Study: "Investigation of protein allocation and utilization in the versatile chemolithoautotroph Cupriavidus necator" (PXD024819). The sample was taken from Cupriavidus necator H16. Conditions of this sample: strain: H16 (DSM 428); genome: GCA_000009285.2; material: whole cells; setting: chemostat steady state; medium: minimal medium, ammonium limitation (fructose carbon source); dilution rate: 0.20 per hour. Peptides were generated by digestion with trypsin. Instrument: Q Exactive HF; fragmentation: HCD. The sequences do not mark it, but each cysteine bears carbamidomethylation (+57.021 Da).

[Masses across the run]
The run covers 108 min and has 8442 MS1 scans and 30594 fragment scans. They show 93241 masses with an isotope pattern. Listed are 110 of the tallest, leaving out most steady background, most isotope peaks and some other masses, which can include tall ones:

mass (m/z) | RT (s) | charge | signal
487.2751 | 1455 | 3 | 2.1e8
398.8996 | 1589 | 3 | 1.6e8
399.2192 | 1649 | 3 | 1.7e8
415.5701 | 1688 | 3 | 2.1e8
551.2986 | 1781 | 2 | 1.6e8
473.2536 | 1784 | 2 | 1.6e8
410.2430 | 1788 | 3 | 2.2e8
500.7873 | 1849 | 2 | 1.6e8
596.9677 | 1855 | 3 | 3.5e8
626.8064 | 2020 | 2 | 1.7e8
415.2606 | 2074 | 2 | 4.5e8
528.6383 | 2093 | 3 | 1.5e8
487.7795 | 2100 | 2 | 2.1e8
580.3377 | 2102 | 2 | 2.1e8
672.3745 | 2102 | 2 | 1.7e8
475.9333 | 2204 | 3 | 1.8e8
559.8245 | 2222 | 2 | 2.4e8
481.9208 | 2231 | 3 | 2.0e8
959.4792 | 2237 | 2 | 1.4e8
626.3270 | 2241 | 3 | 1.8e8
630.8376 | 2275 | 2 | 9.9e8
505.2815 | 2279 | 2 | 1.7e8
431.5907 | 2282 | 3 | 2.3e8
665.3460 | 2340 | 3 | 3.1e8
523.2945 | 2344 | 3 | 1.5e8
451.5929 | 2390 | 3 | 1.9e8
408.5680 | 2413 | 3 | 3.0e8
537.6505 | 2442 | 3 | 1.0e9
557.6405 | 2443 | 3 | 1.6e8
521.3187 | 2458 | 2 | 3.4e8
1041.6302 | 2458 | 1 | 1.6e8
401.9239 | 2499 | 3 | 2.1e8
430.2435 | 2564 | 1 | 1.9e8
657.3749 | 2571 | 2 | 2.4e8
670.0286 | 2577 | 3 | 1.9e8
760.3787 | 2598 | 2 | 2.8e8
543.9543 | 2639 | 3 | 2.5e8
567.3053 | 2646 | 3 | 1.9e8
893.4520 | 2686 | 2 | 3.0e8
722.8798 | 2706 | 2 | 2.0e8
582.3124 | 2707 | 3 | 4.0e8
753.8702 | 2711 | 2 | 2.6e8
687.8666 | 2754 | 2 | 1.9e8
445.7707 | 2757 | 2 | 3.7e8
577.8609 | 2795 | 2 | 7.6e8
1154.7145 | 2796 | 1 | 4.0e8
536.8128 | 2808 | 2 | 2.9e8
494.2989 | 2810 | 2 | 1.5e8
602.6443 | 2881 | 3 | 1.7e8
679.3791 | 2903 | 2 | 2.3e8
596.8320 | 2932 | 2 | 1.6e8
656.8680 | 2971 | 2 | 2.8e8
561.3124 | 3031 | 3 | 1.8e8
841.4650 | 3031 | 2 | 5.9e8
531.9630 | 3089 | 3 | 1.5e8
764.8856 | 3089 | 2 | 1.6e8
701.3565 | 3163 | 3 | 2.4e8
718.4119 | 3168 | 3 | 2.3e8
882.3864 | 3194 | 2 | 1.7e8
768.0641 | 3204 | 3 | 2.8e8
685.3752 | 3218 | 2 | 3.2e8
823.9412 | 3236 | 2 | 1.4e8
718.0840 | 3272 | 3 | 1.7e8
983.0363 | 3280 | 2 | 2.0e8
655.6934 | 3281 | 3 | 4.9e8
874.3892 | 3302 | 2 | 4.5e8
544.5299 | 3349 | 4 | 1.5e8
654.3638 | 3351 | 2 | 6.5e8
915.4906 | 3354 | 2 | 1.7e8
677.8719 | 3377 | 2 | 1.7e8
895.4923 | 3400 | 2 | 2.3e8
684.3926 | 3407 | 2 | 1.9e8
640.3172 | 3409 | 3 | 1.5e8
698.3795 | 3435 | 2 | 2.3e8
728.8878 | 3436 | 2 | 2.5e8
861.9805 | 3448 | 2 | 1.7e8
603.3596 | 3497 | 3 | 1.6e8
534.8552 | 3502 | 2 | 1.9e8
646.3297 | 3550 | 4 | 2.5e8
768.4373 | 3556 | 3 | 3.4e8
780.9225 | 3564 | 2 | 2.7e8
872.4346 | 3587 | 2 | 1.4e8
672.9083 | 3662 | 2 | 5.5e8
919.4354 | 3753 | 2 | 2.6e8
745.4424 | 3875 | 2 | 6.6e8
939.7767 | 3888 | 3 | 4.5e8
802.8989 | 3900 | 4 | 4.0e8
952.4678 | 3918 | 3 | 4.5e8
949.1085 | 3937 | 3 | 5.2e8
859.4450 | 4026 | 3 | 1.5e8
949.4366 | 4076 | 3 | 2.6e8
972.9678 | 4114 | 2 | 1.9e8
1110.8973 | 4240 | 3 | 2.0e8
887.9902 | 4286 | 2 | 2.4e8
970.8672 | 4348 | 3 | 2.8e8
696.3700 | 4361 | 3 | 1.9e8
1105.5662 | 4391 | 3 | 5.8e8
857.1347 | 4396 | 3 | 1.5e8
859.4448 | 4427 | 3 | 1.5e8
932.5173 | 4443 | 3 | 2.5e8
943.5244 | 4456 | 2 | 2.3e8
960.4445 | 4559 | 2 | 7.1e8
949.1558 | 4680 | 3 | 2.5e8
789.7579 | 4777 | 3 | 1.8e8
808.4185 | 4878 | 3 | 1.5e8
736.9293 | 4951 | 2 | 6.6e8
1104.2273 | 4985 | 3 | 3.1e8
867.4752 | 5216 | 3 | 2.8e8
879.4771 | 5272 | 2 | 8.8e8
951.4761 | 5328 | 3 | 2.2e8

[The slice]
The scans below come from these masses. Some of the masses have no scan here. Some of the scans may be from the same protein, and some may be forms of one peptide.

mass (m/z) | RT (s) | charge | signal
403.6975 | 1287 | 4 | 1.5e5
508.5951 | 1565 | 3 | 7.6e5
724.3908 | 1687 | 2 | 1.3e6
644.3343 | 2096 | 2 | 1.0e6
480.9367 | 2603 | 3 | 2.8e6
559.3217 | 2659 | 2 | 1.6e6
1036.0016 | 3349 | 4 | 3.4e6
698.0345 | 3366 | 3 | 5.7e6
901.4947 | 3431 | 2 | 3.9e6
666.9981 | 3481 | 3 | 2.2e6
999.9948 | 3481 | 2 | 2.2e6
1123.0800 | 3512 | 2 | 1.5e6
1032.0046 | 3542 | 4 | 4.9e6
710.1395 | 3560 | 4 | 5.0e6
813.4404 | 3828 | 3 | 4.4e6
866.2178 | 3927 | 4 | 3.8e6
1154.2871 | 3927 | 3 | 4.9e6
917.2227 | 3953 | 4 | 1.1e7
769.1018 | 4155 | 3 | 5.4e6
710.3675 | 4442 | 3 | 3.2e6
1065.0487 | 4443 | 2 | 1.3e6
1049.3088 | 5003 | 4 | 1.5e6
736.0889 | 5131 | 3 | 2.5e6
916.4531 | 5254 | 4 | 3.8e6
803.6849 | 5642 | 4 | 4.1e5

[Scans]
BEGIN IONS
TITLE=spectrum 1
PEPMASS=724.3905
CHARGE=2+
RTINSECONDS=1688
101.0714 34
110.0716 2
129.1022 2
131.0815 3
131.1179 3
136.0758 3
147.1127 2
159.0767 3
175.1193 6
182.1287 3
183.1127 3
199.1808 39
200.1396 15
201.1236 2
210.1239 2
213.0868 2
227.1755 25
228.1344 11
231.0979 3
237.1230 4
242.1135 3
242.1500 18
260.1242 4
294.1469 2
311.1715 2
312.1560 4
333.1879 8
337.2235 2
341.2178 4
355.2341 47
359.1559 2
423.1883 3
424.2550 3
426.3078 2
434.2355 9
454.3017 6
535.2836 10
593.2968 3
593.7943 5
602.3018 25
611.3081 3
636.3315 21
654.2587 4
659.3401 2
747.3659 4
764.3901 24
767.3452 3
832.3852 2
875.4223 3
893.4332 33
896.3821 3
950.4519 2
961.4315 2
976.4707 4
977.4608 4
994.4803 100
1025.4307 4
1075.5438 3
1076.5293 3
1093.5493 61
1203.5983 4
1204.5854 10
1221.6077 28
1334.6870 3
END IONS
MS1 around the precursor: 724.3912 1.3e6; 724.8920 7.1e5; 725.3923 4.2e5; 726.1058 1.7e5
Matched peaks: 175.12 y1, 333.19 y3, 434.24 y4, 535.28 y5, 636.33 y6, 764.39 y7, 893.43 y8, 994.48 y9, 1093.55 y10, 1221.61 y11, 611.31 y11^2, 1334.69 y12, 227.18 b2, 355.23 b3, 454.30 b4, 747.37 y7-NH3, 875.42 y8-H2O, 976.47 y9-H2O, 977.46 y9-NH3, 1075.54 y10-H2O, 1076.53 y10-NH3, 1203.60 y11-H2O, 1204.59 y11-NH3, 602.30 y11-H2O^2, 659.34 y12-NH3^2, 337.22 b3-H2O, 199.18 a2, 426.31 a4, 183.11 int(VT-H2O), 200.14 int(QV-CO), 201.12 int(VT), 213.09 int(TE-H2O), 228.13 int(QV), 231.10 int(TE), 242.15 int(LQ), 341.22 int(LQV), 359.16 int(TEQ), 101.07 imm. Q
Likeliest peptide: ILQVTEQTTTGTR
Chance of being right: 99%
Source protein: Methyl-accepting chemotaxis protein (pilJ, Q0KDN4)
Another precursor seems to contribute: SATYEEICAEM(+15.99)K (2+), giving 147.11 y1, 159.08 b2, 260.12 b3, 294.15 y2, 423.19 b4, 654.26 y5, 767.35 y6, 896.38 y7, 1025.43 b9

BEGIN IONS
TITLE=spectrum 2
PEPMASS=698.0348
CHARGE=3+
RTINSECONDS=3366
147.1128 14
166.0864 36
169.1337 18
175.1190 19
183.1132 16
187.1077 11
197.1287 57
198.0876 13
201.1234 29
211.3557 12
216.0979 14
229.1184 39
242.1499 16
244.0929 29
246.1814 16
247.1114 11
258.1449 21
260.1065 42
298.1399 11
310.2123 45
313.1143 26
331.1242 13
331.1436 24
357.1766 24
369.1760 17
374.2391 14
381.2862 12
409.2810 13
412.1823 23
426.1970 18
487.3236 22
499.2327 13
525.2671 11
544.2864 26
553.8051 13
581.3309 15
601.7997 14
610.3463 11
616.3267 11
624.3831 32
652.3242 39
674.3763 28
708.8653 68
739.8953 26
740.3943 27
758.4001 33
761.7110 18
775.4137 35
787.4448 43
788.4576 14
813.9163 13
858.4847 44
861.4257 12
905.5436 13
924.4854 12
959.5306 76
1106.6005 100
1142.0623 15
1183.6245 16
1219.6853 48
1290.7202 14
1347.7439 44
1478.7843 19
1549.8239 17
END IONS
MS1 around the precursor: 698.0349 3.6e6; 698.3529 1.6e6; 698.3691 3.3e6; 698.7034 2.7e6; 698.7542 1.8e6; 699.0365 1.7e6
Matched peaks: 147.11 y1, 246.18 y2, 374.24 y3, 487.32 y4, 624.38 y5, 787.44 y6, 858.48 y7, 959.53 y8, 1106.60 y9, 553.81 y9^2, 1219.69 y10, 610.35 y10^2, 1290.72 y11, 1347.74 y12, 674.38 y12^2, 1478.78 y13, 739.90 y13^2, 1549.82 y14, 775.41 y14^2, 229.12 b2, 357.18 b3, 426.20 b4-H2O, 525.27 b5-H2O, 201.12 a2, 187.11 int(SV), 198.09 int(QS-H2O), 216.10 int(QS), 242.15 int(LQ), 244.09 int(DQ), 258.14 int(SVA), 260.11 int(AMG), 313.11 int(DQS-H2O), 331.12 int(DQS), 331.14 int(AMGA), 740.39 y13^2+i
Likeliest peptide: IDQSVAMGALFTAYHLQVK
Chance of being right: 99%
Source protein: Pyruvate kinase (pyk1, Q0KE55)

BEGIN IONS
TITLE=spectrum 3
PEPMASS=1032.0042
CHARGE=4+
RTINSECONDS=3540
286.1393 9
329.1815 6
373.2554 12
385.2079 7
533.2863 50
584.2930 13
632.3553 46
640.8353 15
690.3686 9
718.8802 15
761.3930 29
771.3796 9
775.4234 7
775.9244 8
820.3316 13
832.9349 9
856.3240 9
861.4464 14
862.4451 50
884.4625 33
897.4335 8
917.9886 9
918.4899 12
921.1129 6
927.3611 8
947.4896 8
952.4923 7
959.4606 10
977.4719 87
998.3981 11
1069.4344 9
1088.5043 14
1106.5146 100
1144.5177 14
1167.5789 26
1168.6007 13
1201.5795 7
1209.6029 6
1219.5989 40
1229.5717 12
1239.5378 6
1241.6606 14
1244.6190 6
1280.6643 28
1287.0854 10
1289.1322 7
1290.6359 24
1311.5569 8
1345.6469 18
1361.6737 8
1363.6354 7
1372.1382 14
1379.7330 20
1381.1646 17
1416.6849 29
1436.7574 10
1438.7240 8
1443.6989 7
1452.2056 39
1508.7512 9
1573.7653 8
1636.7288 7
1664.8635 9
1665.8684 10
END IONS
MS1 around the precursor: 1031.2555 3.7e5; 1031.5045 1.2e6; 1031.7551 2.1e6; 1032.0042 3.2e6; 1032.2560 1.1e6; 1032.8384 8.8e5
Matched peaks: 373.26 y3, 533.29 y4, 632.36 y5, 761.39 y6, 862.45 y7, 977.47 y8, 1106.51 y9, 1219.60 y10, 1290.64 y11, 1361.67 y12, 1144.52 y21^2, 1229.57 y23^2, 1287.09 y24^2, 1372.14 y26^2, 329.18 b3, 771.38 b7, 884.46 b8, 1167.58 b11, 584.29 b11^2, 1280.66 b12, 640.84 b12^2, 1379.73 b13, 690.37 b13^2, 1436.76 b14, 718.88 b14^2, 775.42 b15^2, 1664.86 b16, 832.93 b16^2, 861.45 b17^2, 917.99 b18^2, 1244.62 b24^2, 1345.65 b26^2, 897.43 b26^3, 1381.16 b27^2, 921.11 b27^3, 1416.68 b28^2, 1452.21 b29^2, 1508.75 b30^2, 959.46 y8-H2O, 1088.50 y9-H2O, 1201.58 y10-H2O, 1363.64 y26-NH3^2, 1443.70 b29-NH3^2, 286.14 int(GLD), 385.21 int(VGLD), 775.92 b15^2+i, 918.49 b18^2+i, 1665.87 b16+i
Likeliest peptide: SQITGFHLPGEIVGLDGLGEMQHASDAAALEDTEVCVVR selected as M+3
Chance of being right: 99%
Source protein: Fumarate/nitrate reduction transcriptional regulator Fnr (fnr3, Q0K9B3)

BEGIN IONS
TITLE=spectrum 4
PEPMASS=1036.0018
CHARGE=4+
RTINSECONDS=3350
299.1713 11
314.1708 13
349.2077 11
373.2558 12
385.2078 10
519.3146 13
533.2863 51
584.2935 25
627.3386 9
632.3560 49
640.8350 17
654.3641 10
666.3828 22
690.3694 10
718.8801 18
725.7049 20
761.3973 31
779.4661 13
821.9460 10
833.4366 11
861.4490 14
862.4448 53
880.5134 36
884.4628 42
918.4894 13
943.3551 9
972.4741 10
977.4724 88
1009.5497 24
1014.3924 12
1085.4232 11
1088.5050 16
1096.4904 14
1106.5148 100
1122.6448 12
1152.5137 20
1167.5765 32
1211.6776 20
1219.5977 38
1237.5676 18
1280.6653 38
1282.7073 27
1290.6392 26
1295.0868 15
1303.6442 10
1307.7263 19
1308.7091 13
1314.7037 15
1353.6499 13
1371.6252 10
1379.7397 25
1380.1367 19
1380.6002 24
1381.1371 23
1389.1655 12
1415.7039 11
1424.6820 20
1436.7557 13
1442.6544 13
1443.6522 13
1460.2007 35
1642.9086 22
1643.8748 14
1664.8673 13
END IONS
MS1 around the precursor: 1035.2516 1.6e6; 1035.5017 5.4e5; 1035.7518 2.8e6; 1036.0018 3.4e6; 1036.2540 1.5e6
Matched peaks: 373.26 y3, 533.29 y4, 632.36 y5, 761.40 y6, 862.44 y7, 977.47 y8, 1106.51 y9, 1219.60 y10, 1290.64 y11, 1152.51 y21^2, 1237.57 y23^2, 1295.09 y24^2, 1380.14 y26^2, 884.46 b8, 1167.58 b11, 584.29 b11^2, 1280.67 b12, 640.84 b12^2, 1379.74 b13, 690.37 b13^2, 1436.76 b14, 718.88 b14^2, 1664.87 b16, 861.45 b17^2, 1353.65 b26^2, 1389.17 b27^2, 1424.68 b28^2, 1460.20 b29^2, 1088.51 y9-H2O, 1371.63 y26-NH3^2, 314.17 int(ALE), 385.21 int(VGLD)
Likeliest peptide: SQITGFHLPGEIVGLDGLGEM(+15.99)QHASDAAALEDTEVCVVR selected as M+3
Chance of being right: 99%
Source protein: Fumarate/nitrate reduction transcriptional regulator Fnr (fnr3, Q0K9B3)

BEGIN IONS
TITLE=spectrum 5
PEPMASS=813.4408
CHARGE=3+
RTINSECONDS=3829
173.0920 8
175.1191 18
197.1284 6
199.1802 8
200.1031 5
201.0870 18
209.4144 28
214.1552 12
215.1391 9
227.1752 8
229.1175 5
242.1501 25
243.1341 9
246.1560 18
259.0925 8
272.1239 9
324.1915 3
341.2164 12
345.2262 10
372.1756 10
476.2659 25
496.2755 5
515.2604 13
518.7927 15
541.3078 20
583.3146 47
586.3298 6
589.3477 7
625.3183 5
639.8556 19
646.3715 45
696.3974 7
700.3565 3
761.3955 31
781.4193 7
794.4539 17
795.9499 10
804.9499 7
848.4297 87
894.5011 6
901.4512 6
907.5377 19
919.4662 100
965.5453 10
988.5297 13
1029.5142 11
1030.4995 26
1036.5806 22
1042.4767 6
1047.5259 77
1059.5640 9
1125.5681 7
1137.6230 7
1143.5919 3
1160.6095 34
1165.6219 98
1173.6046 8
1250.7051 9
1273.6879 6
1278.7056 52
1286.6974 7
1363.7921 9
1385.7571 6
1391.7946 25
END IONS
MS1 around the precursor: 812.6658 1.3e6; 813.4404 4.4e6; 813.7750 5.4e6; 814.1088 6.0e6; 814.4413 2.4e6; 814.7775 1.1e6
Matched peaks: 175.12 y1, 246.16 y2, 345.23 y3, 476.27 y4, 589.35 y5, 646.37 y6, 761.40 y7, 848.43 y8, 919.47 y9, 1047.53 y10, 1160.61 y11, 1273.69 y12, 201.09 b2, 272.12 b3, 541.31 b5, 794.45 b8, 907.54 b9, 1036.58 b10, 518.79 b10^2, 1165.62 b11, 583.31 b11^2, 1278.71 b12, 639.86 b12^2, 1391.79 b13, 696.40 b13^2, 795.95 b15^2, 901.45 y9-H2O, 1029.51 y10-H2O, 1030.50 y10-NH3, 515.26 y10-H2O^2, 1143.59 y11-NH3, 173.09 a2, 1137.62 a11, 1250.71 a12, 1363.79 a13, 199.18 int(IL-CO), 200.10 int(QA), 214.16 int(LQ-CO), 215.14 int(LE-CO), 227.18 int(IL), 242.15 int(LQ), 243.13 int(LE), 259.09 int(EE), 372.18 int(LEE), 496.28 int(PGVLE), 625.32 int(PGVLEE)
Likeliest peptide: AEAIRPGVLEEILQASDGIMVAR
Chance of being right: 99%
Source protein: Pyruvate kinase (pyk1, Q0KE55)

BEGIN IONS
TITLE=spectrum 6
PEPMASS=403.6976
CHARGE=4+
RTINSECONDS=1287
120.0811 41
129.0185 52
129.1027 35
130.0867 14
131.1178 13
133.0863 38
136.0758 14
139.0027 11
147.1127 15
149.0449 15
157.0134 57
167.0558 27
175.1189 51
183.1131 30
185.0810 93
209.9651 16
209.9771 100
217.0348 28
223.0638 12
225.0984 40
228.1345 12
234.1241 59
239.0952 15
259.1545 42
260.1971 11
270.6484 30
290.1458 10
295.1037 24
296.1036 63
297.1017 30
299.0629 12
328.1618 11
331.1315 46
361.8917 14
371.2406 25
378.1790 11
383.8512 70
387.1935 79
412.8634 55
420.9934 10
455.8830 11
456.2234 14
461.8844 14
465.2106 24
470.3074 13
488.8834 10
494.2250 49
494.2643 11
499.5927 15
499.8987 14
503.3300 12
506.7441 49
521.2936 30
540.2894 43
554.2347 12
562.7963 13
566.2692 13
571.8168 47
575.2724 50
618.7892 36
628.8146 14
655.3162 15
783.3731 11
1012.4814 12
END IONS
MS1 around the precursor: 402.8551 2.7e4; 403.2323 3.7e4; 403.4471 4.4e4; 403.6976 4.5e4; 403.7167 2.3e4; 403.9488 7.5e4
Matched peaks: 175.12 y1, 290.15 y2, 540.29 y4, 270.65 y4^2, 655.32 y5, 328.16 y5^2, 783.37 y6, 1012.48 y9, 506.74 y9^2, 575.27 y10^2, 383.85 y10^3, 618.79 y11^2, 412.86 y11^3, 461.88 y12^3, 499.90 y13^3, 228.13 b2, 566.27 y10-H2O^2, 120.08 imm. F
Likeliest peptide: LNFSHGTAQDHLDR selected as M+1
Chance of being right: 50%
Other possibilities: LNFSHGTAQDHIDR selected as M+1 [50%]
The sequence fits with Ile and with Leu.
Source protein: Pyruvate kinase (pyk1, Q0KE55)

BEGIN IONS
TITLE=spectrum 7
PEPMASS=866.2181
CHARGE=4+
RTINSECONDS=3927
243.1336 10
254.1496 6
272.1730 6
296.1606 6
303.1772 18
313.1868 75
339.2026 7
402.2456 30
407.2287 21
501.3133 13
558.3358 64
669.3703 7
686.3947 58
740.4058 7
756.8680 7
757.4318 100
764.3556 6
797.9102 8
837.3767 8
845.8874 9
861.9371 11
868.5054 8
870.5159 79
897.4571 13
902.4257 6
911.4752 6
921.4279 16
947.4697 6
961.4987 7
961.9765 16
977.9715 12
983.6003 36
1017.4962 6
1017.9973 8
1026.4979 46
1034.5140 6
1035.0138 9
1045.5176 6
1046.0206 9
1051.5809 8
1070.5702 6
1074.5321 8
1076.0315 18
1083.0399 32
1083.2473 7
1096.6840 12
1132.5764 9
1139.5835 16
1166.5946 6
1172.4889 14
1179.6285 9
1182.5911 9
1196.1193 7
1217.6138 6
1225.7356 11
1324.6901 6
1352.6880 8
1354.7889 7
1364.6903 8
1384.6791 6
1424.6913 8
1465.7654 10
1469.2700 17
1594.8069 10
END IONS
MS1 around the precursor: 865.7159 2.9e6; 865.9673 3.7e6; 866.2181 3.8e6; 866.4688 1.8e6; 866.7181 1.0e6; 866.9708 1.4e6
Matched peaks: 303.18 y2, 402.25 y3, 501.31 y4, 558.34 y5, 686.39 y6, 757.43 y7, 870.52 y8, 983.60 y9, 1096.68 y10, 1225.74 y11, 1469.27 y27^2, 313.19 b3, 1182.59 b22^2, 669.37 y6-NH3, 740.41 y7-NH3, 296.16 b3-NH3, 243.13 int(LE), 339.20 int(PLQ)
Likeliest peptide: NVVPLPLQSSADRDTALEQAEELLLAQGVVQR selected as M+2
Chance of being right: 90%
Source protein: Pyruvate kinase (pyk1, Q0KE55)

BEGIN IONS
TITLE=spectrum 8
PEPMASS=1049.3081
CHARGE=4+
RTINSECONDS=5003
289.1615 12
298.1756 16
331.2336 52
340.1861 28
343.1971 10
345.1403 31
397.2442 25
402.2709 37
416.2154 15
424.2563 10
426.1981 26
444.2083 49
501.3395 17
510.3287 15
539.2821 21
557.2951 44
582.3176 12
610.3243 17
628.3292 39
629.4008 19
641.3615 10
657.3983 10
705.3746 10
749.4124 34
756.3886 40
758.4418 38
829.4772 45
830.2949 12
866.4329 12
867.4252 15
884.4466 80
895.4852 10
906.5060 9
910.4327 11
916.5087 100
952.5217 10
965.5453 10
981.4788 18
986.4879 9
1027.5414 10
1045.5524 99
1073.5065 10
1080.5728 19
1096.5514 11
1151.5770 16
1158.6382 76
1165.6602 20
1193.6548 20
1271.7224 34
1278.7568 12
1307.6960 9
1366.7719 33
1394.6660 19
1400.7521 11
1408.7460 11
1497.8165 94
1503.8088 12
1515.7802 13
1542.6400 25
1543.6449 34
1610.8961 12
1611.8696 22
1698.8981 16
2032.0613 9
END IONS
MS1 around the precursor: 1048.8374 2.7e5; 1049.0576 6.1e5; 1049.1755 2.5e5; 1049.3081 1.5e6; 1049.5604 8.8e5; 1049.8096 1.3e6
Matched peaks: 331.23 y3, 402.27 y4, 501.34 y5, 629.40 y6, 758.44 y7, 829.48 y8, 916.51 y9, 1045.55 y10, 1158.64 y11, 1271.72 y12, 1400.75 y13, 1497.82 y14, 749.41 y14^2, 1611.87 y15, 1698.90 y16, 345.14 b4, 444.21 b5, 557.30 b6, 628.33 b7, 756.39 b8, 884.45 b9, 1080.57 b11, 1193.65 b12, 1307.70 b13, 1408.75 b14, 1027.54 y10-H2O, 426.20 b5-H2O, 539.28 b6-H2O, 610.32 b7-H2O, 866.43 b9-H2O, 867.43 b9-NH3, 1503.81 b15-H2O, 2032.06 b20-NH3, 416.22 a5, 1165.66 a12, 340.19 int(PEL), 343.20 int(QTL), 424.26 int(PVLN), 582.32 int(PELLE)
Likeliest peptide: SAADVLAQQPVLNTIGQTLQIFNASNPELLESAEQVAAIK selected as M+2
Chance of being right: 70%
Other possibilities: SAADVLAQQPVLNTIGQTLQIFN(+0.98)ASNPELLESAEQVAAIK selected as M+1 [10%]; SAADVLAQQPVLNTIGQTLQ(+0.98)IFNASNPELLESAEQVAAIK selected as M+1 [5%]; SAADVLAQQPVLNTIGQ(+0.98)TLQIFNASNPELLESAEQVAAIK selected as M+1 [5%]
A deamidated peptide is hard to tell from a heavier isotope of the unmodified one.
Source protein: Methyl-accepting chemotaxis protein (pilJ, Q0KDN4)

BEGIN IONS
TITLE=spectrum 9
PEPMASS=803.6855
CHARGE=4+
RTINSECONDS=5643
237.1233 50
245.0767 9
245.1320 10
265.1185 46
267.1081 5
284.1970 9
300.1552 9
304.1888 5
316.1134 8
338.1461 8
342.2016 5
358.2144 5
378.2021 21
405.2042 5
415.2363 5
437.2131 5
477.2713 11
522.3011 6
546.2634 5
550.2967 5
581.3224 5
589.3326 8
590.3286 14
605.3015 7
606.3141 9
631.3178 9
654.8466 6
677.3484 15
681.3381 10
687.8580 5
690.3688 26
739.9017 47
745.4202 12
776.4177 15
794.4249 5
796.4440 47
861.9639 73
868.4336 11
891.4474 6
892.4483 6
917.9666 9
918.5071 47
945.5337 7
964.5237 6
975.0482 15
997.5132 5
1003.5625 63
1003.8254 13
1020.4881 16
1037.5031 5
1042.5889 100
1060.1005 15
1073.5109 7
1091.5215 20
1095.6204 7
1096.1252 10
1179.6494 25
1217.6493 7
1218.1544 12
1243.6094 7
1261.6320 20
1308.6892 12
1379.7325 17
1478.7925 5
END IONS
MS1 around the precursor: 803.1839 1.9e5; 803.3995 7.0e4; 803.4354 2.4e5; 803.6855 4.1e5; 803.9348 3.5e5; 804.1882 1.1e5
Matched peaks: 589.33 y5, 745.42 y7, 945.53 y9, 1042.59 y10, 1179.65 y11, 590.33 y11^2, 1308.69 y12, 654.85 y12^2, 1379.73 y13, 690.37 y13^2, 1478.79 y14, 739.90 y14^2, 796.44 y15^2, 861.96 y16^2, 918.51 y17^2, 975.05 y18^2, 1003.56 y19^2, 1060.10 y20^2, 1095.62 y21^2, 1217.65 y23^2, 265.12 b2, 378.20 b3, 477.27 b4, 606.31 b5, 677.35 b6, 776.42 b7, 891.45 b8, 1020.49 b9, 1091.52 b10, 1261.63 b12, 581.32 y11-H2O^2, 1073.51 b10-H2O, 1243.61 b12-H2O, 237.12 a2, 245.08 int(DE), 245.13 int(LM), 267.11 int(EH), 284.20 int(LGL), 300.16 int(VEA), 316.11 int(DEA), 338.15 int(AEH), 342.20 int(IVE), 358.21 int(LLM), 415.24 int(GLLM), 437.21 int(VAEH), 892.45 b8+i, 1096.13 y21^2+i, 1218.15 y23^2+i
Likeliest peptide: TYIVEAVDEALGLLMLVAEHPSLGVTELAR selected as M+2
Chance of being right: 99%
Source protein: IclR family transcriptional regulator (H16_A1299, Q0KC32)

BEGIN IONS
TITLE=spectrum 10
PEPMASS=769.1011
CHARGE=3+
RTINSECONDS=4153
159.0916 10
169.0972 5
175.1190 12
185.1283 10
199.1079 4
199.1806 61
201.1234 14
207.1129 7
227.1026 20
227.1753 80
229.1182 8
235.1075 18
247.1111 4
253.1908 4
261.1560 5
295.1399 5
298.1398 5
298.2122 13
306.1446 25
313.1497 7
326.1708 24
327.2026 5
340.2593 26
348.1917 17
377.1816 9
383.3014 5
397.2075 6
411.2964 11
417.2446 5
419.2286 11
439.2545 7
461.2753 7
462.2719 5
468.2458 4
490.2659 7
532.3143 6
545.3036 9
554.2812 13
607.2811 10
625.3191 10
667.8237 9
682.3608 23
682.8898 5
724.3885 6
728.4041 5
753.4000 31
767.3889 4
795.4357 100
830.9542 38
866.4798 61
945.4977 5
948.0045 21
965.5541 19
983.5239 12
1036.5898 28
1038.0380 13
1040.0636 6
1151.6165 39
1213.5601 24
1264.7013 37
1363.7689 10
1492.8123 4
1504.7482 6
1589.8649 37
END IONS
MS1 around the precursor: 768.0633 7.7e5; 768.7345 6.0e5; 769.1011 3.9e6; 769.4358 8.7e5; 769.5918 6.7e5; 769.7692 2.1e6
Matched peaks: 175.12 y1, 417.24 y3, 545.30 y4, 682.36 y5, 753.40 y6, 866.48 y7, 965.55 y8, 1036.59 y9, 1151.62 y10, 1264.70 y11, 1363.77 y12, 1492.81 y13, 1589.86 y14, 795.44 y14^2, 830.95 y15^2, 948.00 y17^2, 983.52 y18^2, 1040.06 y19^2, 227.18 b2, 340.26 b3, 411.30 b4, 199.18 a2, 383.30 a4, 169.10 int(AP), 185.13 int(LA), 199.11 int(PE-CO), 201.12 int(EV-CO), 207.11 int(AY-CO), 227.10 int(PE), 229.12 int(EV), 235.11 int(AY), 298.14 int(APE), 298.21 int(LLA), 306.14 int(AYA), 326.17 int(PEV), 348.19 int(LAY), 377.18 int(AYAA), 397.21 int(APEV), 419.23 int(LAYA), 439.25 int(PEVL), 461.28 int(LLAY), 554.28 int(PEVLD), 625.32 int(PEVLDA)
Likeliest peptide: LLLAYAAPEVLDAVLAHQLER
Chance of being right: 99%
Source protein: IclR family transcriptional regulator (H16_A1299, Q0KC32)

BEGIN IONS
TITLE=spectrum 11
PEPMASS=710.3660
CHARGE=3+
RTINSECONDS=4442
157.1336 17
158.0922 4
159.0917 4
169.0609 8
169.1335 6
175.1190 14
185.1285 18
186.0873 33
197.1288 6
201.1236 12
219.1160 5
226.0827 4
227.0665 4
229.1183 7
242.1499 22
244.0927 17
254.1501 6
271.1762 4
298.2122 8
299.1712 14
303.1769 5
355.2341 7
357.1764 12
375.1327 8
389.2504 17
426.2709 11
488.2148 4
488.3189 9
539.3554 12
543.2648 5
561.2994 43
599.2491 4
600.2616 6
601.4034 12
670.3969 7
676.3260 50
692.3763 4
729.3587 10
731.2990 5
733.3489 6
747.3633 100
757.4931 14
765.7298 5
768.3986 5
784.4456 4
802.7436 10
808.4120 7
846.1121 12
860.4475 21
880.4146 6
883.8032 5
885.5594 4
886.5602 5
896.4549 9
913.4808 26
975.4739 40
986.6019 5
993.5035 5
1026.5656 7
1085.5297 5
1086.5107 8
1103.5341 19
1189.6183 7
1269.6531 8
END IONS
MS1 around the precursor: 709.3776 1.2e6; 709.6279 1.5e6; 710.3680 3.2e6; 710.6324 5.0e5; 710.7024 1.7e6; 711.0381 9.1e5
Matched peaks: 175.12 y1, 389.25 y3, 561.30 y5, 676.33 y6, 747.36 y7, 860.45 y8, 975.47 y9, 1103.53 y10, 185.13 b2, 298.21 b3, 426.27 b4, 539.36 b5, 670.40 b6, 784.45 b7, 913.48 b8, 1026.57 b9, 1269.65 b11, 158.09 y1-NH3, 729.36 y7-H2O, 1085.53 y10-H2O, 1086.51 y10-NH3, 543.26 y10-H2O^2, 896.45 b8-NH3, 157.13 a2, 201.12 int(DI-CO), 226.08 int(NE-H2O), 229.12 int(DI), 242.15 int(LQ), 244.09 int(NE), 355.23 int(ILQ), 357.18 int(NEL), 375.13 int(MNE), 488.21 int(LMNE)
Likeliest peptide: AILQLMNELQDIADGDLTR
Chance of being right: 99%
Source protein: Methyl-accepting chemotaxis protein (pilJ, Q0KDN4)

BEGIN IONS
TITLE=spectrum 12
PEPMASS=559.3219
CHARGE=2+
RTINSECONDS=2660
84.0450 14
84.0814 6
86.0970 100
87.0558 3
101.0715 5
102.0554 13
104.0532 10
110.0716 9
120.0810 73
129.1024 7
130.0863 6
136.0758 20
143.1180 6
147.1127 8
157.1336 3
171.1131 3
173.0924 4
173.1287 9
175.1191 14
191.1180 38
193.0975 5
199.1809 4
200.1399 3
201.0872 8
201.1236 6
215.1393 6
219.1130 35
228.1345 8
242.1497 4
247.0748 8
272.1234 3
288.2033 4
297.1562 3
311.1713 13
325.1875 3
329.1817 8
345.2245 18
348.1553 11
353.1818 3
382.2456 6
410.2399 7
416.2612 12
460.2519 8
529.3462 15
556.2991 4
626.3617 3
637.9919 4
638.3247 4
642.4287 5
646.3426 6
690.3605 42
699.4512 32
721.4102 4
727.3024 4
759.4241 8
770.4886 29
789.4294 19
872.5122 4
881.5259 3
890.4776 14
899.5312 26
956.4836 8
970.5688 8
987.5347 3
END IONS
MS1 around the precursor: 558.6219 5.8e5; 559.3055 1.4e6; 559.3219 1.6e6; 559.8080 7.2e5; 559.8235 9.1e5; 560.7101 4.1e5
Matched peaks: 175.12 y1, 288.20 y2, 416.26 y3, 529.35 y4, 642.43 y5, 699.45 y6, 770.49 y7, 899.53 y8, 970.57 y9, 219.11 b2, 348.16 b3, 881.53 y8-H2O, 191.12 a2, 143.12 int(GL-CO), 171.11 int(GL), 173.09 int(AE-CO), 201.09 int(AE), 242.15 int(IQ), 272.12 int(AEA), 84.05 imm. E-H2O, 86.10 imm. L/I, 101.07 imm. Q, 102.06 imm. E, 120.08 imm. F
Likeliest peptide: FAEAGLIQIR
Chance of being right: 99%
Source protein: Fumarate/nitrate reduction transcriptional regulator Fnr (fnr3, Q0K9B3)

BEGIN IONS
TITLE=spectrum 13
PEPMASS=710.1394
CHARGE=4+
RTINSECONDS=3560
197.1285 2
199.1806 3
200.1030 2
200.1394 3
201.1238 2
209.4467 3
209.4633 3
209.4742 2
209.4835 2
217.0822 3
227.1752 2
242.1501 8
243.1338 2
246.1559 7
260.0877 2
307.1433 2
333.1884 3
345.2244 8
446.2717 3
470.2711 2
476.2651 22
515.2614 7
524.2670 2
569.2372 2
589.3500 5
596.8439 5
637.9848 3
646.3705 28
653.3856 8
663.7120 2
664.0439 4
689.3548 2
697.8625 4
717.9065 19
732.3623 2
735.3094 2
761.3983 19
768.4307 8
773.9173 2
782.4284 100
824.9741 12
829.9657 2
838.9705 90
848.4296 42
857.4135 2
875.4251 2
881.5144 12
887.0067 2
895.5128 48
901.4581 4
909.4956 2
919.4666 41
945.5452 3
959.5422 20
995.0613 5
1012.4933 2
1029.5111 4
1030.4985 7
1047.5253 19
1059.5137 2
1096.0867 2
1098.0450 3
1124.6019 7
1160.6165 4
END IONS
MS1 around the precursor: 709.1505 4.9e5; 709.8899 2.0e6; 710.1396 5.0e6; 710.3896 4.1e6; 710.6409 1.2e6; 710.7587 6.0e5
Matched peaks: 246.16 y2, 345.22 y3, 476.27 y4, 589.35 y5, 646.37 y6, 761.40 y7, 848.43 y8, 919.47 y9, 1047.53 y10, 524.27 y10^2, 1160.62 y11, 243.13 b2, 470.27 b4, 596.84 b11^2, 653.39 b12^2, 717.91 b13^2, 782.43 b14^2, 838.97 b15^2, 895.51 b16^2, 959.54 b17^2, 995.06 b18^2, 663.71 b18^3, 1096.09 b20^2, 1124.60 b21^2, 901.46 y9-H2O, 1029.51 y10-H2O, 1030.50 y10-NH3, 515.26 y10-H2O^2, 773.92 b14-NH3^2, 829.97 b15-H2O^2, 887.01 b16-NH3^2, 199.18 int(IL-CO), 200.10 int(QA), 227.18 int(IL), 242.15 int(LQ), 260.09 int(SDG), 664.04 b18^3+i
Likeliest peptide: IERAEAIRPGVLEEILQASDGIMVAR selected as M+1
Chance of being right: 99%
Source protein: Pyruvate kinase (pyk1, Q0KE55)

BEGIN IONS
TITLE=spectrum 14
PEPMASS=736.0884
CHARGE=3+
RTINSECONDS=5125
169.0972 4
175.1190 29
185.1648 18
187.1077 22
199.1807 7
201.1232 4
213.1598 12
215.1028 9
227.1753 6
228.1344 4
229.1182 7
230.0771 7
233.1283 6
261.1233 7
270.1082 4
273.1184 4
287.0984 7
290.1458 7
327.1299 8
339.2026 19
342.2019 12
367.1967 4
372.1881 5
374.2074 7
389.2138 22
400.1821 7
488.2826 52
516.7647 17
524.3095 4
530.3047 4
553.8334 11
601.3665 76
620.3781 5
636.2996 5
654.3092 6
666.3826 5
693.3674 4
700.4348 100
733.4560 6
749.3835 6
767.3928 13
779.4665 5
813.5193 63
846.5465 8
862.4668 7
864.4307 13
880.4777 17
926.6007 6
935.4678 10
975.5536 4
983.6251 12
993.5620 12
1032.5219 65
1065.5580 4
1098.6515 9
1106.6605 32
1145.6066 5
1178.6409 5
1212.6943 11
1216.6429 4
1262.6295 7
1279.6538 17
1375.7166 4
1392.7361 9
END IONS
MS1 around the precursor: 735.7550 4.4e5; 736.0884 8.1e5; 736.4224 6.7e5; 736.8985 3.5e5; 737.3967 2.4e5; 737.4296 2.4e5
Matched peaks: 175.12 y1, 290.15 y2, 389.21 y3, 488.28 y4, 601.37 y5, 700.43 y6, 813.52 y7, 926.60 y8, 983.63 y9, 1098.65 y10, 1212.69 y11, 215.10 b2, 654.31 b7, 767.39 b8, 880.48 b9, 993.56 b10, 1279.65 b13, 1392.74 b14, 273.12 y2-NH3, 372.19 y3-NH3, 636.30 b7-H2O, 749.38 b8-H2O, 862.47 b9-H2O, 975.55 b10-H2O, 1262.63 b13-NH3, 1375.72 b14-NH3, 187.11 a2, 185.16 int(IV-CO), 199.18 int(LL-CO), 201.12 int(DL-CO), 213.16 int(IV), 227.18 int(LL), 228.13 int(LN), 229.12 int(DL), 230.08 int(ND), 270.11 int(PGD), 287.10 int(NDG), 327.13 int(GPGD), 342.20 int(DLL), 400.18 int(LNDG)
Likeliest peptide: DVGPGDLLLLNDGLIVLVVDR selected as M+1
Chance of being right: 99%
Source protein: Pyruvate kinase (pyk1, Q0KE55)

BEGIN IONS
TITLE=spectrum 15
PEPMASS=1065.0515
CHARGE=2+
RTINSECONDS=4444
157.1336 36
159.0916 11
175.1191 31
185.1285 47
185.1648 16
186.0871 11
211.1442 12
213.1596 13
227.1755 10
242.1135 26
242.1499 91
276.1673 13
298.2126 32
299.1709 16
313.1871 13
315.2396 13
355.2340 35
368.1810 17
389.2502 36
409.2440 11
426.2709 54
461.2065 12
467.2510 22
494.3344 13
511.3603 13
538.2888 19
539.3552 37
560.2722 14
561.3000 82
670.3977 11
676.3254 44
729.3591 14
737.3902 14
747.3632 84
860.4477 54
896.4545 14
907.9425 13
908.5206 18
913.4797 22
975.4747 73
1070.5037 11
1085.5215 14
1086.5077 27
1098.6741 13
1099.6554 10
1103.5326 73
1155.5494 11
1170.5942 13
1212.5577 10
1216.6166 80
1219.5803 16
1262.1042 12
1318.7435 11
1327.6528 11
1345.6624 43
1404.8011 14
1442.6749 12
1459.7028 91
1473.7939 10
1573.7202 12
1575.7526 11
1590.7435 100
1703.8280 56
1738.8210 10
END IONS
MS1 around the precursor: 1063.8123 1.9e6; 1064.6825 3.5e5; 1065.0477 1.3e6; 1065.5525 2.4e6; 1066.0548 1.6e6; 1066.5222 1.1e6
Same neutral mass as scan 11, at another charge and at about the same time. Shared peaks include that scan's y1, y3, y5, y6, y7, y8, y9 and y10.
Matched peaks: 175.12 y1, 276.17 y2, 389.25 y3, 561.30 y5, 676.33 y6, 747.36 y7, 860.45 y8, 975.47 y9, 1103.53 y10, 1216.62 y11, 1345.66 y12, 1459.70 y13, 1590.74 y14, 1703.83 y15, 185.13 b2, 298.21 b3, 426.27 b4, 539.36 b5, 670.40 b6, 913.48 b8, 729.36 y7-H2O, 1085.52 y10-H2O, 1086.51 y10-NH3, 1327.65 y12-H2O, 1442.67 y13-NH3, 1573.72 y14-NH3, 409.24 b4-NH3, 896.45 b8-NH3, 157.13 a2, 511.36 a5, 227.18 int(IL), 242.15 int(LQ), 355.23 int(ILQ)
Likeliest peptide: AILQLMNELQDIADGDLTR
Chance of being right: 99%
Source protein: Methyl-accepting chemotaxis protein (pilJ, Q0KDN4)

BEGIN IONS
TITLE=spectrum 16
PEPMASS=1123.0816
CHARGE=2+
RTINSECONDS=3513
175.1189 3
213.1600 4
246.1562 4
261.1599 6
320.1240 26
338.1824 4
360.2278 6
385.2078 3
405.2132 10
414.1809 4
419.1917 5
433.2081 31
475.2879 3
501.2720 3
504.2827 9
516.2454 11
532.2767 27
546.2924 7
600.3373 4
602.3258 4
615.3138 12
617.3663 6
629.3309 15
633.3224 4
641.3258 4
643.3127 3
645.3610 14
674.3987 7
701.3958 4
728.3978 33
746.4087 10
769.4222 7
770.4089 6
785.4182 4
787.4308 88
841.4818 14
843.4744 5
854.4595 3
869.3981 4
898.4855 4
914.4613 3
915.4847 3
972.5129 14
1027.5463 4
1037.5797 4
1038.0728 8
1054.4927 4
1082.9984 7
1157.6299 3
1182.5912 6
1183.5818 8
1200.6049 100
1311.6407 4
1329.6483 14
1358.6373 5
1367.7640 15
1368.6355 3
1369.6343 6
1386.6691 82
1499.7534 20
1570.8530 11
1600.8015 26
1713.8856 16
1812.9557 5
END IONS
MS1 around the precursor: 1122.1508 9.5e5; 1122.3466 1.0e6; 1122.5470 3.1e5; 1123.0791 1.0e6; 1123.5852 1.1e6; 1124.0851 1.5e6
Matched peaks: 475.29 y4, 787.43 y8, 915.48 y9, 972.51 y10, 1200.60 y12, 1329.65 y13, 1386.67 y14, 1499.75 y15, 1600.80 y16, 1713.89 y17, 1812.96 y18, 320.12 b3, 433.21 b4, 532.28 b5, 645.36 b6, 746.41 b7, 769.42 y8-H2O, 770.41 y8-NH3, 1182.59 y12-H2O, 1183.58 y12-NH3, 1311.64 y13-H2O, 1369.63 y14-NH3, 728.40 b7-H2O, 841.48 b8-H2O, 1027.55 b10-H2O, 405.21 a4, 504.28 a5, 617.37 a6, 213.16 int(IV), 261.16 int(FI), 360.23 int(FIV), 414.18 int(PMGQ)
Likeliest peptide: GDFIVLTIGEPMGQPGGTNTLK
Chance of being right: 99%
Source protein: Pyruvate kinase (pyk1, Q0KE55)

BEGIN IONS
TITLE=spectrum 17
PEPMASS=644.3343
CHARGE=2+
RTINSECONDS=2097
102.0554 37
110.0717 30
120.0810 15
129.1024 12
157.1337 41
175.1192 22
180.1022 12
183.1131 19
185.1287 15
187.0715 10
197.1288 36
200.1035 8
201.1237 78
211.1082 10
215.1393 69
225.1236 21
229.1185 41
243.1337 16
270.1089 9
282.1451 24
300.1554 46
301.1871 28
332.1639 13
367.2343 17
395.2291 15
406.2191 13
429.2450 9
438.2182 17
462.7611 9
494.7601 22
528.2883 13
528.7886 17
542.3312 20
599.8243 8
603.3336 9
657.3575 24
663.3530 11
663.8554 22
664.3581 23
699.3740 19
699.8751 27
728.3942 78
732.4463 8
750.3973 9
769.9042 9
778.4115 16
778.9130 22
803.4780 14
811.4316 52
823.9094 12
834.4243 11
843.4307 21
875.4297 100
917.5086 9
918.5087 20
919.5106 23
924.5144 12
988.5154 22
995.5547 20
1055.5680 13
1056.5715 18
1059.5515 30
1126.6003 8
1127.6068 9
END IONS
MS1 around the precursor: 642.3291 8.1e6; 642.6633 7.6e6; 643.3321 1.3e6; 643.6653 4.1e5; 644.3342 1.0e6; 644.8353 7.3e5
Matched peaks: 301.19 y3, 429.25 y4, 542.33 y5, 657.36 y6, 728.39 y7, 875.43 y8, 438.22 y8^2, 988.52 y9, 494.76 y9^2, 1059.55 y10, 229.12 b2, 300.16 b3, 129.10 y1-H2O, 811.43 y8-CH4SO, 406.22 y8-CH4SO^2, 924.51 y9-CH4SO, 462.76 y9-CH4SO^2, 995.55 y10-CH4SO, 211.11 b2-H2O, 282.15 b3-H2O, 395.23 b4-H2O, 102.06 a1, 201.12 a2, 157.13 int(AI-CO), 185.13 int(AI), 187.07 int(AD), 332.16 int(AIM(+15.99))
Likeliest peptide: EVAIM(+15.99)ADLQGPK
Chance of being right: 99%
Source protein: Pyruvate kinase (pyk1, Q0KE55)

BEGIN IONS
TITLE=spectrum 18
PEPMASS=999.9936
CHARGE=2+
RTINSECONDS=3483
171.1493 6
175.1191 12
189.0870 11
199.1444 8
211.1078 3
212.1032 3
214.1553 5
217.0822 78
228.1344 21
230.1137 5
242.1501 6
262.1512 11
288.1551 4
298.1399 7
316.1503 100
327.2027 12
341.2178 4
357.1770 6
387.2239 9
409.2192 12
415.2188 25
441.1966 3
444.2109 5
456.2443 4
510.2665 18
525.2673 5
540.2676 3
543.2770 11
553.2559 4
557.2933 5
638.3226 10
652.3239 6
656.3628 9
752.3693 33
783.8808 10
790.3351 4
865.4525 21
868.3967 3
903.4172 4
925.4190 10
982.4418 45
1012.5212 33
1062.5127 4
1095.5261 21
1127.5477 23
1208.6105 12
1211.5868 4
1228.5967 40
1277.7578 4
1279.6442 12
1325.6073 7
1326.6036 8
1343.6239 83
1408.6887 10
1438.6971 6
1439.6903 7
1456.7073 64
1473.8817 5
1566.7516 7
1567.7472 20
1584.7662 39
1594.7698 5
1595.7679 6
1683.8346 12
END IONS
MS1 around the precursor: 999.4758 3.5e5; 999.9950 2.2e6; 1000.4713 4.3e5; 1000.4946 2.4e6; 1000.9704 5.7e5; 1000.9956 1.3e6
Matched peaks: 175.12 y1, 262.15 y2, 409.22 y3, 510.27 y4, 638.32 y5, 752.37 y6, 865.45 y7, 1012.52 y8, 1127.55 y9, 1228.60 y10, 1343.62 y11, 1456.71 y12, 1584.77 y13, 1683.83 y14, 217.08 b2, 316.15 b3, 415.22 b4, 543.28 b5, 656.36 b6, 1325.61 y11-H2O, 1326.60 y11-NH3, 1438.70 y12-H2O, 1439.69 y12-NH3, 1566.75 y13-H2O, 1567.75 y13-NH3, 783.88 y13-H2O^2, 298.14 b3-H2O, 525.27 b5-H2O, 189.09 a2, 288.16 a3, 387.22 a4, 171.15 int(VV-CO), 199.14 int(VV), 212.10 int(QT-H2O), 214.16 int(QL-CO), 228.13 int(VQ), 230.11 int(QT), 242.15 int(QL), 327.20 int(VVQ), 341.22 int(VQL), 357.18 int(QLD), 456.24 int(EVVQ)
Likeliest peptide: SEVVQLDTDFLNQTFSR
Chance of being right: 99%
Source protein: Pyruvate kinase (pyk1, Q0KE55)

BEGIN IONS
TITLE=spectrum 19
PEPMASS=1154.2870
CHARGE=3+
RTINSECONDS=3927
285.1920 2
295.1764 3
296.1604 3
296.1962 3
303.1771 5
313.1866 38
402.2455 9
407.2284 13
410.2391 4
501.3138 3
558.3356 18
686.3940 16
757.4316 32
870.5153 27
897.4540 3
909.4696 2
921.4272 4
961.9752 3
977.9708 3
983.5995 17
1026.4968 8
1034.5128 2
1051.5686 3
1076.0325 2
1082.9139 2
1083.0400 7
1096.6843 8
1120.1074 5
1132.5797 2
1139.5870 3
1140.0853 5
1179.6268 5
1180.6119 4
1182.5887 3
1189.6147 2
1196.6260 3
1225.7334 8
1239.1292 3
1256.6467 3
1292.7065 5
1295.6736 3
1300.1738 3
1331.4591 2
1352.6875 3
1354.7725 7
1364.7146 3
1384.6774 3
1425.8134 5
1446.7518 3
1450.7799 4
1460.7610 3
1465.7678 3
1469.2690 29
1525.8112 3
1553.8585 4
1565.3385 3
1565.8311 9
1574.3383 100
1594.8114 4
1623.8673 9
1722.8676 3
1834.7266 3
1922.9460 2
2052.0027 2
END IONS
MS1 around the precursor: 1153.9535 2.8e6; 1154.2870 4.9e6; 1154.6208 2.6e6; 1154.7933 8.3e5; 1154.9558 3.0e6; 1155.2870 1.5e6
Matched peaks: 303.18 y2, 402.25 y3, 501.31 y4, 558.34 y5, 686.39 y6, 757.43 y7, 870.52 y8, 983.60 y9, 1096.68 y10, 1225.73 y11, 1354.77 y12, 1425.81 y13, 1553.86 y14, 1120.11 y20^2, 1256.65 y23^2, 1300.17 y24^2, 1469.27 y27^2, 1525.81 y28^2, 1574.34 y29^2, 1623.87 y30^2, 1082.91 y30^3, 313.19 b3, 410.24 b4, 1182.59 b22^2, 1239.13 b23^2, 1295.67 b24^2, 1460.76 y27-NH3^2, 1565.34 y29-H2O^2, 1565.83 y29-NH3^2, 295.18 b3-H2O, 296.16 b3-NH3, 285.19 a3, 296.20 int(VVP)
Likeliest peptide: NVVPLPLQSSADRDTALEQAEELLLAQGVVQR selected as M+1
Chance of being right: 99%
Source protein: Pyruvate kinase (pyk1, Q0KE55)

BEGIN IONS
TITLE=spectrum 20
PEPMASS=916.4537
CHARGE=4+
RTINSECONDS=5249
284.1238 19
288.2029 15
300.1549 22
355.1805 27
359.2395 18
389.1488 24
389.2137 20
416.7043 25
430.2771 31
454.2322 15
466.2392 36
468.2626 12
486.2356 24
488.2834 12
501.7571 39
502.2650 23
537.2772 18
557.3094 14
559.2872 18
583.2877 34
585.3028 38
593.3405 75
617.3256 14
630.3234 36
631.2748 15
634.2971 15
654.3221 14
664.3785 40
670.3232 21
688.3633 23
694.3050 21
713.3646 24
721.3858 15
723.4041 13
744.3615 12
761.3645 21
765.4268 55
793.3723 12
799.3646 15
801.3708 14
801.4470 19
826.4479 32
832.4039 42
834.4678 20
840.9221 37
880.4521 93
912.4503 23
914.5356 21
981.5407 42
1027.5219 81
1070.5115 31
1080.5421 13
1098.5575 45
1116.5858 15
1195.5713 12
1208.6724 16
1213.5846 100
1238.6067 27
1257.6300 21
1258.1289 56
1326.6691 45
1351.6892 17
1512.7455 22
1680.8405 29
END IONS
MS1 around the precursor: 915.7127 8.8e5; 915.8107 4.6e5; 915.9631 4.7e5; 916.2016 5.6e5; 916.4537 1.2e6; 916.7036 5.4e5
Matched peaks: -
Likeliest peptide: no peptide assigned

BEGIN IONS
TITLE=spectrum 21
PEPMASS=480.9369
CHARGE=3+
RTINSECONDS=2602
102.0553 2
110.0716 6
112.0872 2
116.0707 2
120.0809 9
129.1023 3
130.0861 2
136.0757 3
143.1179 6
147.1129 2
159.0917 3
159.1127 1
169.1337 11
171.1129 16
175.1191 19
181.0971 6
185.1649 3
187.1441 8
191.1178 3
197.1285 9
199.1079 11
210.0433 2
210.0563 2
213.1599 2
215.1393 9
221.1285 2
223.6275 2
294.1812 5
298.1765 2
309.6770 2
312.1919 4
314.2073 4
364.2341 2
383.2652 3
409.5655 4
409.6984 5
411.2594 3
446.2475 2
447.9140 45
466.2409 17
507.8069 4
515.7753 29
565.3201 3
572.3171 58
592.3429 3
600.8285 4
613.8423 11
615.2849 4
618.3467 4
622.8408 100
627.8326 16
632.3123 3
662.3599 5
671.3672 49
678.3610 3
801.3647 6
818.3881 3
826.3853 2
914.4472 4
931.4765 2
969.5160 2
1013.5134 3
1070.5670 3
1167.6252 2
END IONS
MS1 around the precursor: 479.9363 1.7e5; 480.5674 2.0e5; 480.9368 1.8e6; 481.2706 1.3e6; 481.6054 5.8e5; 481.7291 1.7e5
Matched peaks: 175.12 y1, 446.25 y3, 223.63 y3^2, 632.31 y5, 818.39 y6, 409.70 y6^2, 931.48 y7, 466.24 y7^2, 515.78 y8^2, 572.32 y9^2, 622.84 y10^2, 671.37 y11^2, 447.91 y11^3, 197.13 b2, 298.18 b3, 411.26 b4, 615.28 y5-NH3, 801.36 y6-NH3, 914.45 y7-NH3, 1013.51 y8-NH3, 662.36 y11-H2O^2, 169.13 a2, 383.27 a4, 171.11 int(PT-CO), 181.10 int(PT-H2O), 185.16 int(LV-CO), 187.14 int(TL-CO), 199.11 int(PT), 213.16 int(LV), 215.14 int(TL), 294.18 int(PTL-H2O), 312.19 int(PTL), 314.21 int(TLV), 102.06 imm. E, 112.09 imm. R-NH3, 159.09 imm. W
Likeliest peptide: VPTLVIWGERDR
Chance of being right: 99%
Source protein: Alpha/beta hydrolase (H16_A1537, Q0KBF2)

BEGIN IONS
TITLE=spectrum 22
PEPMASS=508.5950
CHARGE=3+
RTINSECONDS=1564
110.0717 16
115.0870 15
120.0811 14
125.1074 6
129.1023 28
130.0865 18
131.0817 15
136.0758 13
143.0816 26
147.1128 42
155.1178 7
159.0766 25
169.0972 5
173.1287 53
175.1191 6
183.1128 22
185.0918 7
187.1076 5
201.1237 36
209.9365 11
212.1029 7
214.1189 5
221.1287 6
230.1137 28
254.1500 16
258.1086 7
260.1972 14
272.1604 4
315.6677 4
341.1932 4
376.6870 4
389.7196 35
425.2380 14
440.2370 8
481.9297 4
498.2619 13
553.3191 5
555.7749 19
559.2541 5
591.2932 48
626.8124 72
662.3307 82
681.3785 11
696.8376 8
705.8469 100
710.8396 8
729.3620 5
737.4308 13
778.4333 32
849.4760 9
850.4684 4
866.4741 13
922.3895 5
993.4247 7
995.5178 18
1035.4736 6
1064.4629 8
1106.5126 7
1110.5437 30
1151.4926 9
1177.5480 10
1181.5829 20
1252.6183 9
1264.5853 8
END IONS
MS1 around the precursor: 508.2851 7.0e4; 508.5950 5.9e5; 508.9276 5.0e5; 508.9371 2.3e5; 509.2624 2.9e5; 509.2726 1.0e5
Matched peaks: 147.11 y1, 260.20 y2, 737.43 y6, 866.47 y7, 995.52 y8, 498.26 y8^2, 1110.54 y9, 555.77 y9^2, 1181.58 y10, 591.29 y10^2, 1252.62 y11, 626.81 y11^2, 662.33 y12^2, 705.85 y13^2, 201.12 b2, 272.16 b3, 1264.59 b12, 129.10 y1-H2O, 130.09 y1-NH3, 696.84 y13-H2O^2, 183.11 b2-H2O, 254.15 b3-H2O, 173.13 a2, 115.09 int(AA-CO), 131.08 int(SA-CO), 143.08 int(AA), 159.08 int(SA), 214.12 int(AAA), 258.11 int(AAD), 136.08 imm. Y
Likeliest peptide: LSAAADEETRGYLK
Chance of being right: 99%
Source protein: Methyl-accepting chemotaxis protein (pilJ, Q0KDN4)
Another precursor seems to contribute: QTLM(+15.99)SVAPGALHQR (3+), giving 175.12 y1, 230.11 b2, 440.24 y3, 553.32 y4, 681.38 y6, 778.43 y7

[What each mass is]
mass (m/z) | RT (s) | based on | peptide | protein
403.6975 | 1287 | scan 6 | LNFSHGTAQDHLDR selected as M+1 (I or L uncertain) | pyk1
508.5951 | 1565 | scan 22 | LSAAADEETRGYLK | pilJ
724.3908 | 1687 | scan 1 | ILQVTEQTTTGTR | pilJ
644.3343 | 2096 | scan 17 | EVAIM(+15.99)ADLQGPK | pyk1
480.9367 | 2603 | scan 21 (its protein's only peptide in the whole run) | VPTLVIWGERDR | Alpha/beta hydrolase (Q0KBF2) (rests on one peptide)
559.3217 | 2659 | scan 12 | FAEAGLIQIR | fnr3
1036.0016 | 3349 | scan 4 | SQITGFHLPGEIVGLDGLGEM(+15.99)QHASDAAALEDTEVCVVR selected as M+3 | fnr3
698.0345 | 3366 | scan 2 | IDQSVAMGALFTAYHLQVK | pyk1
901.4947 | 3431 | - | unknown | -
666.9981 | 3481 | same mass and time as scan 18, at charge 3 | SEVVQLDTDFLNQTFSR | pyk1
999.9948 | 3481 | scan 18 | SEVVQLDTDFLNQTFSR | pyk1
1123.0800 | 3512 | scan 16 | GDFIVLTIGEPMGQPGGTNTLK | pyk1
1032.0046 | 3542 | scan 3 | SQITGFHLPGEIVGLDGLGEMQHASDAAALEDTEVCVVR selected as M+3 | fnr3
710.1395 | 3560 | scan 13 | IERAEAIRPGVLEEILQASDGIMVAR selected as M+1 | pyk1
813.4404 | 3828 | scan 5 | AEAIRPGVLEEILQASDGIMVAR | pyk1
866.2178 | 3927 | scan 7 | NVVPLPLQSSADRDTALEQAEELLLAQGVVQR selected as M+2 | pyk1
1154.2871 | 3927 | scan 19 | NVVPLPLQSSADRDTALEQAEELLLAQGVVQR selected as M+1 | pyk1
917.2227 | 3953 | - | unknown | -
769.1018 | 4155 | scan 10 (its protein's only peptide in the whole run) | LLLAYAAPEVLDAVLAHQLER | IclR family transcriptional regulator (Q0KC32) (rests on one peptide)
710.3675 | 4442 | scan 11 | AILQLMNELQDIADGDLTR | pilJ
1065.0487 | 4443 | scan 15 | AILQLMNELQDIADGDLTR | pilJ
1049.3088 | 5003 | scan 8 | SAADVLAQQPVLNTIGQTLQIFNASNPELLESAEQVAAIK selected as M+2 (uncertain) | pilJ
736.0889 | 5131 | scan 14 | DVGPGDLLLLNDGLIVLVVDR selected as M+1 | pyk1
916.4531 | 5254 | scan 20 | unknown | -
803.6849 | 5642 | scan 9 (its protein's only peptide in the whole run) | TYIVEAVDEALGLLMLVAEHPSLGVTELAR selected as M+2 | IclR family transcriptional regulator (Q0KC32) (rests on one peptide)

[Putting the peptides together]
- Scans 1, 8, 11, 15 and 22: 4 peptides of Methyl-accepting chemotaxis protein (pilJ, Q0KDN4). These scans cover residues 176-215, 282-295, 413-431 and 699-711 of its 737 residues.
- Scans 2, 5, 6, 7, 13, 14, 16, 17, 18 and 19: 9 peptides of Pyruvate kinase (pyk1, Q0KE55). These scans cover residues 34-47, 61-72, 115-135, 223-248, 342-377 and 419-472 of its 478 residues.
- Scans 3, 4 and 12: 2 peptides of Fumarate/nitrate reduction transcriptional regulator Fnr (fnr3, Q0K9B3). These scans cover residues 81-119 and 212-221 of its 241 residues.
- Scans 9 and 10: 2 peptides of IclR family transcriptional regulator (H16_A1299, Q0KC32). These scans cover residues 2-31 and 142-162 of its 252 residues.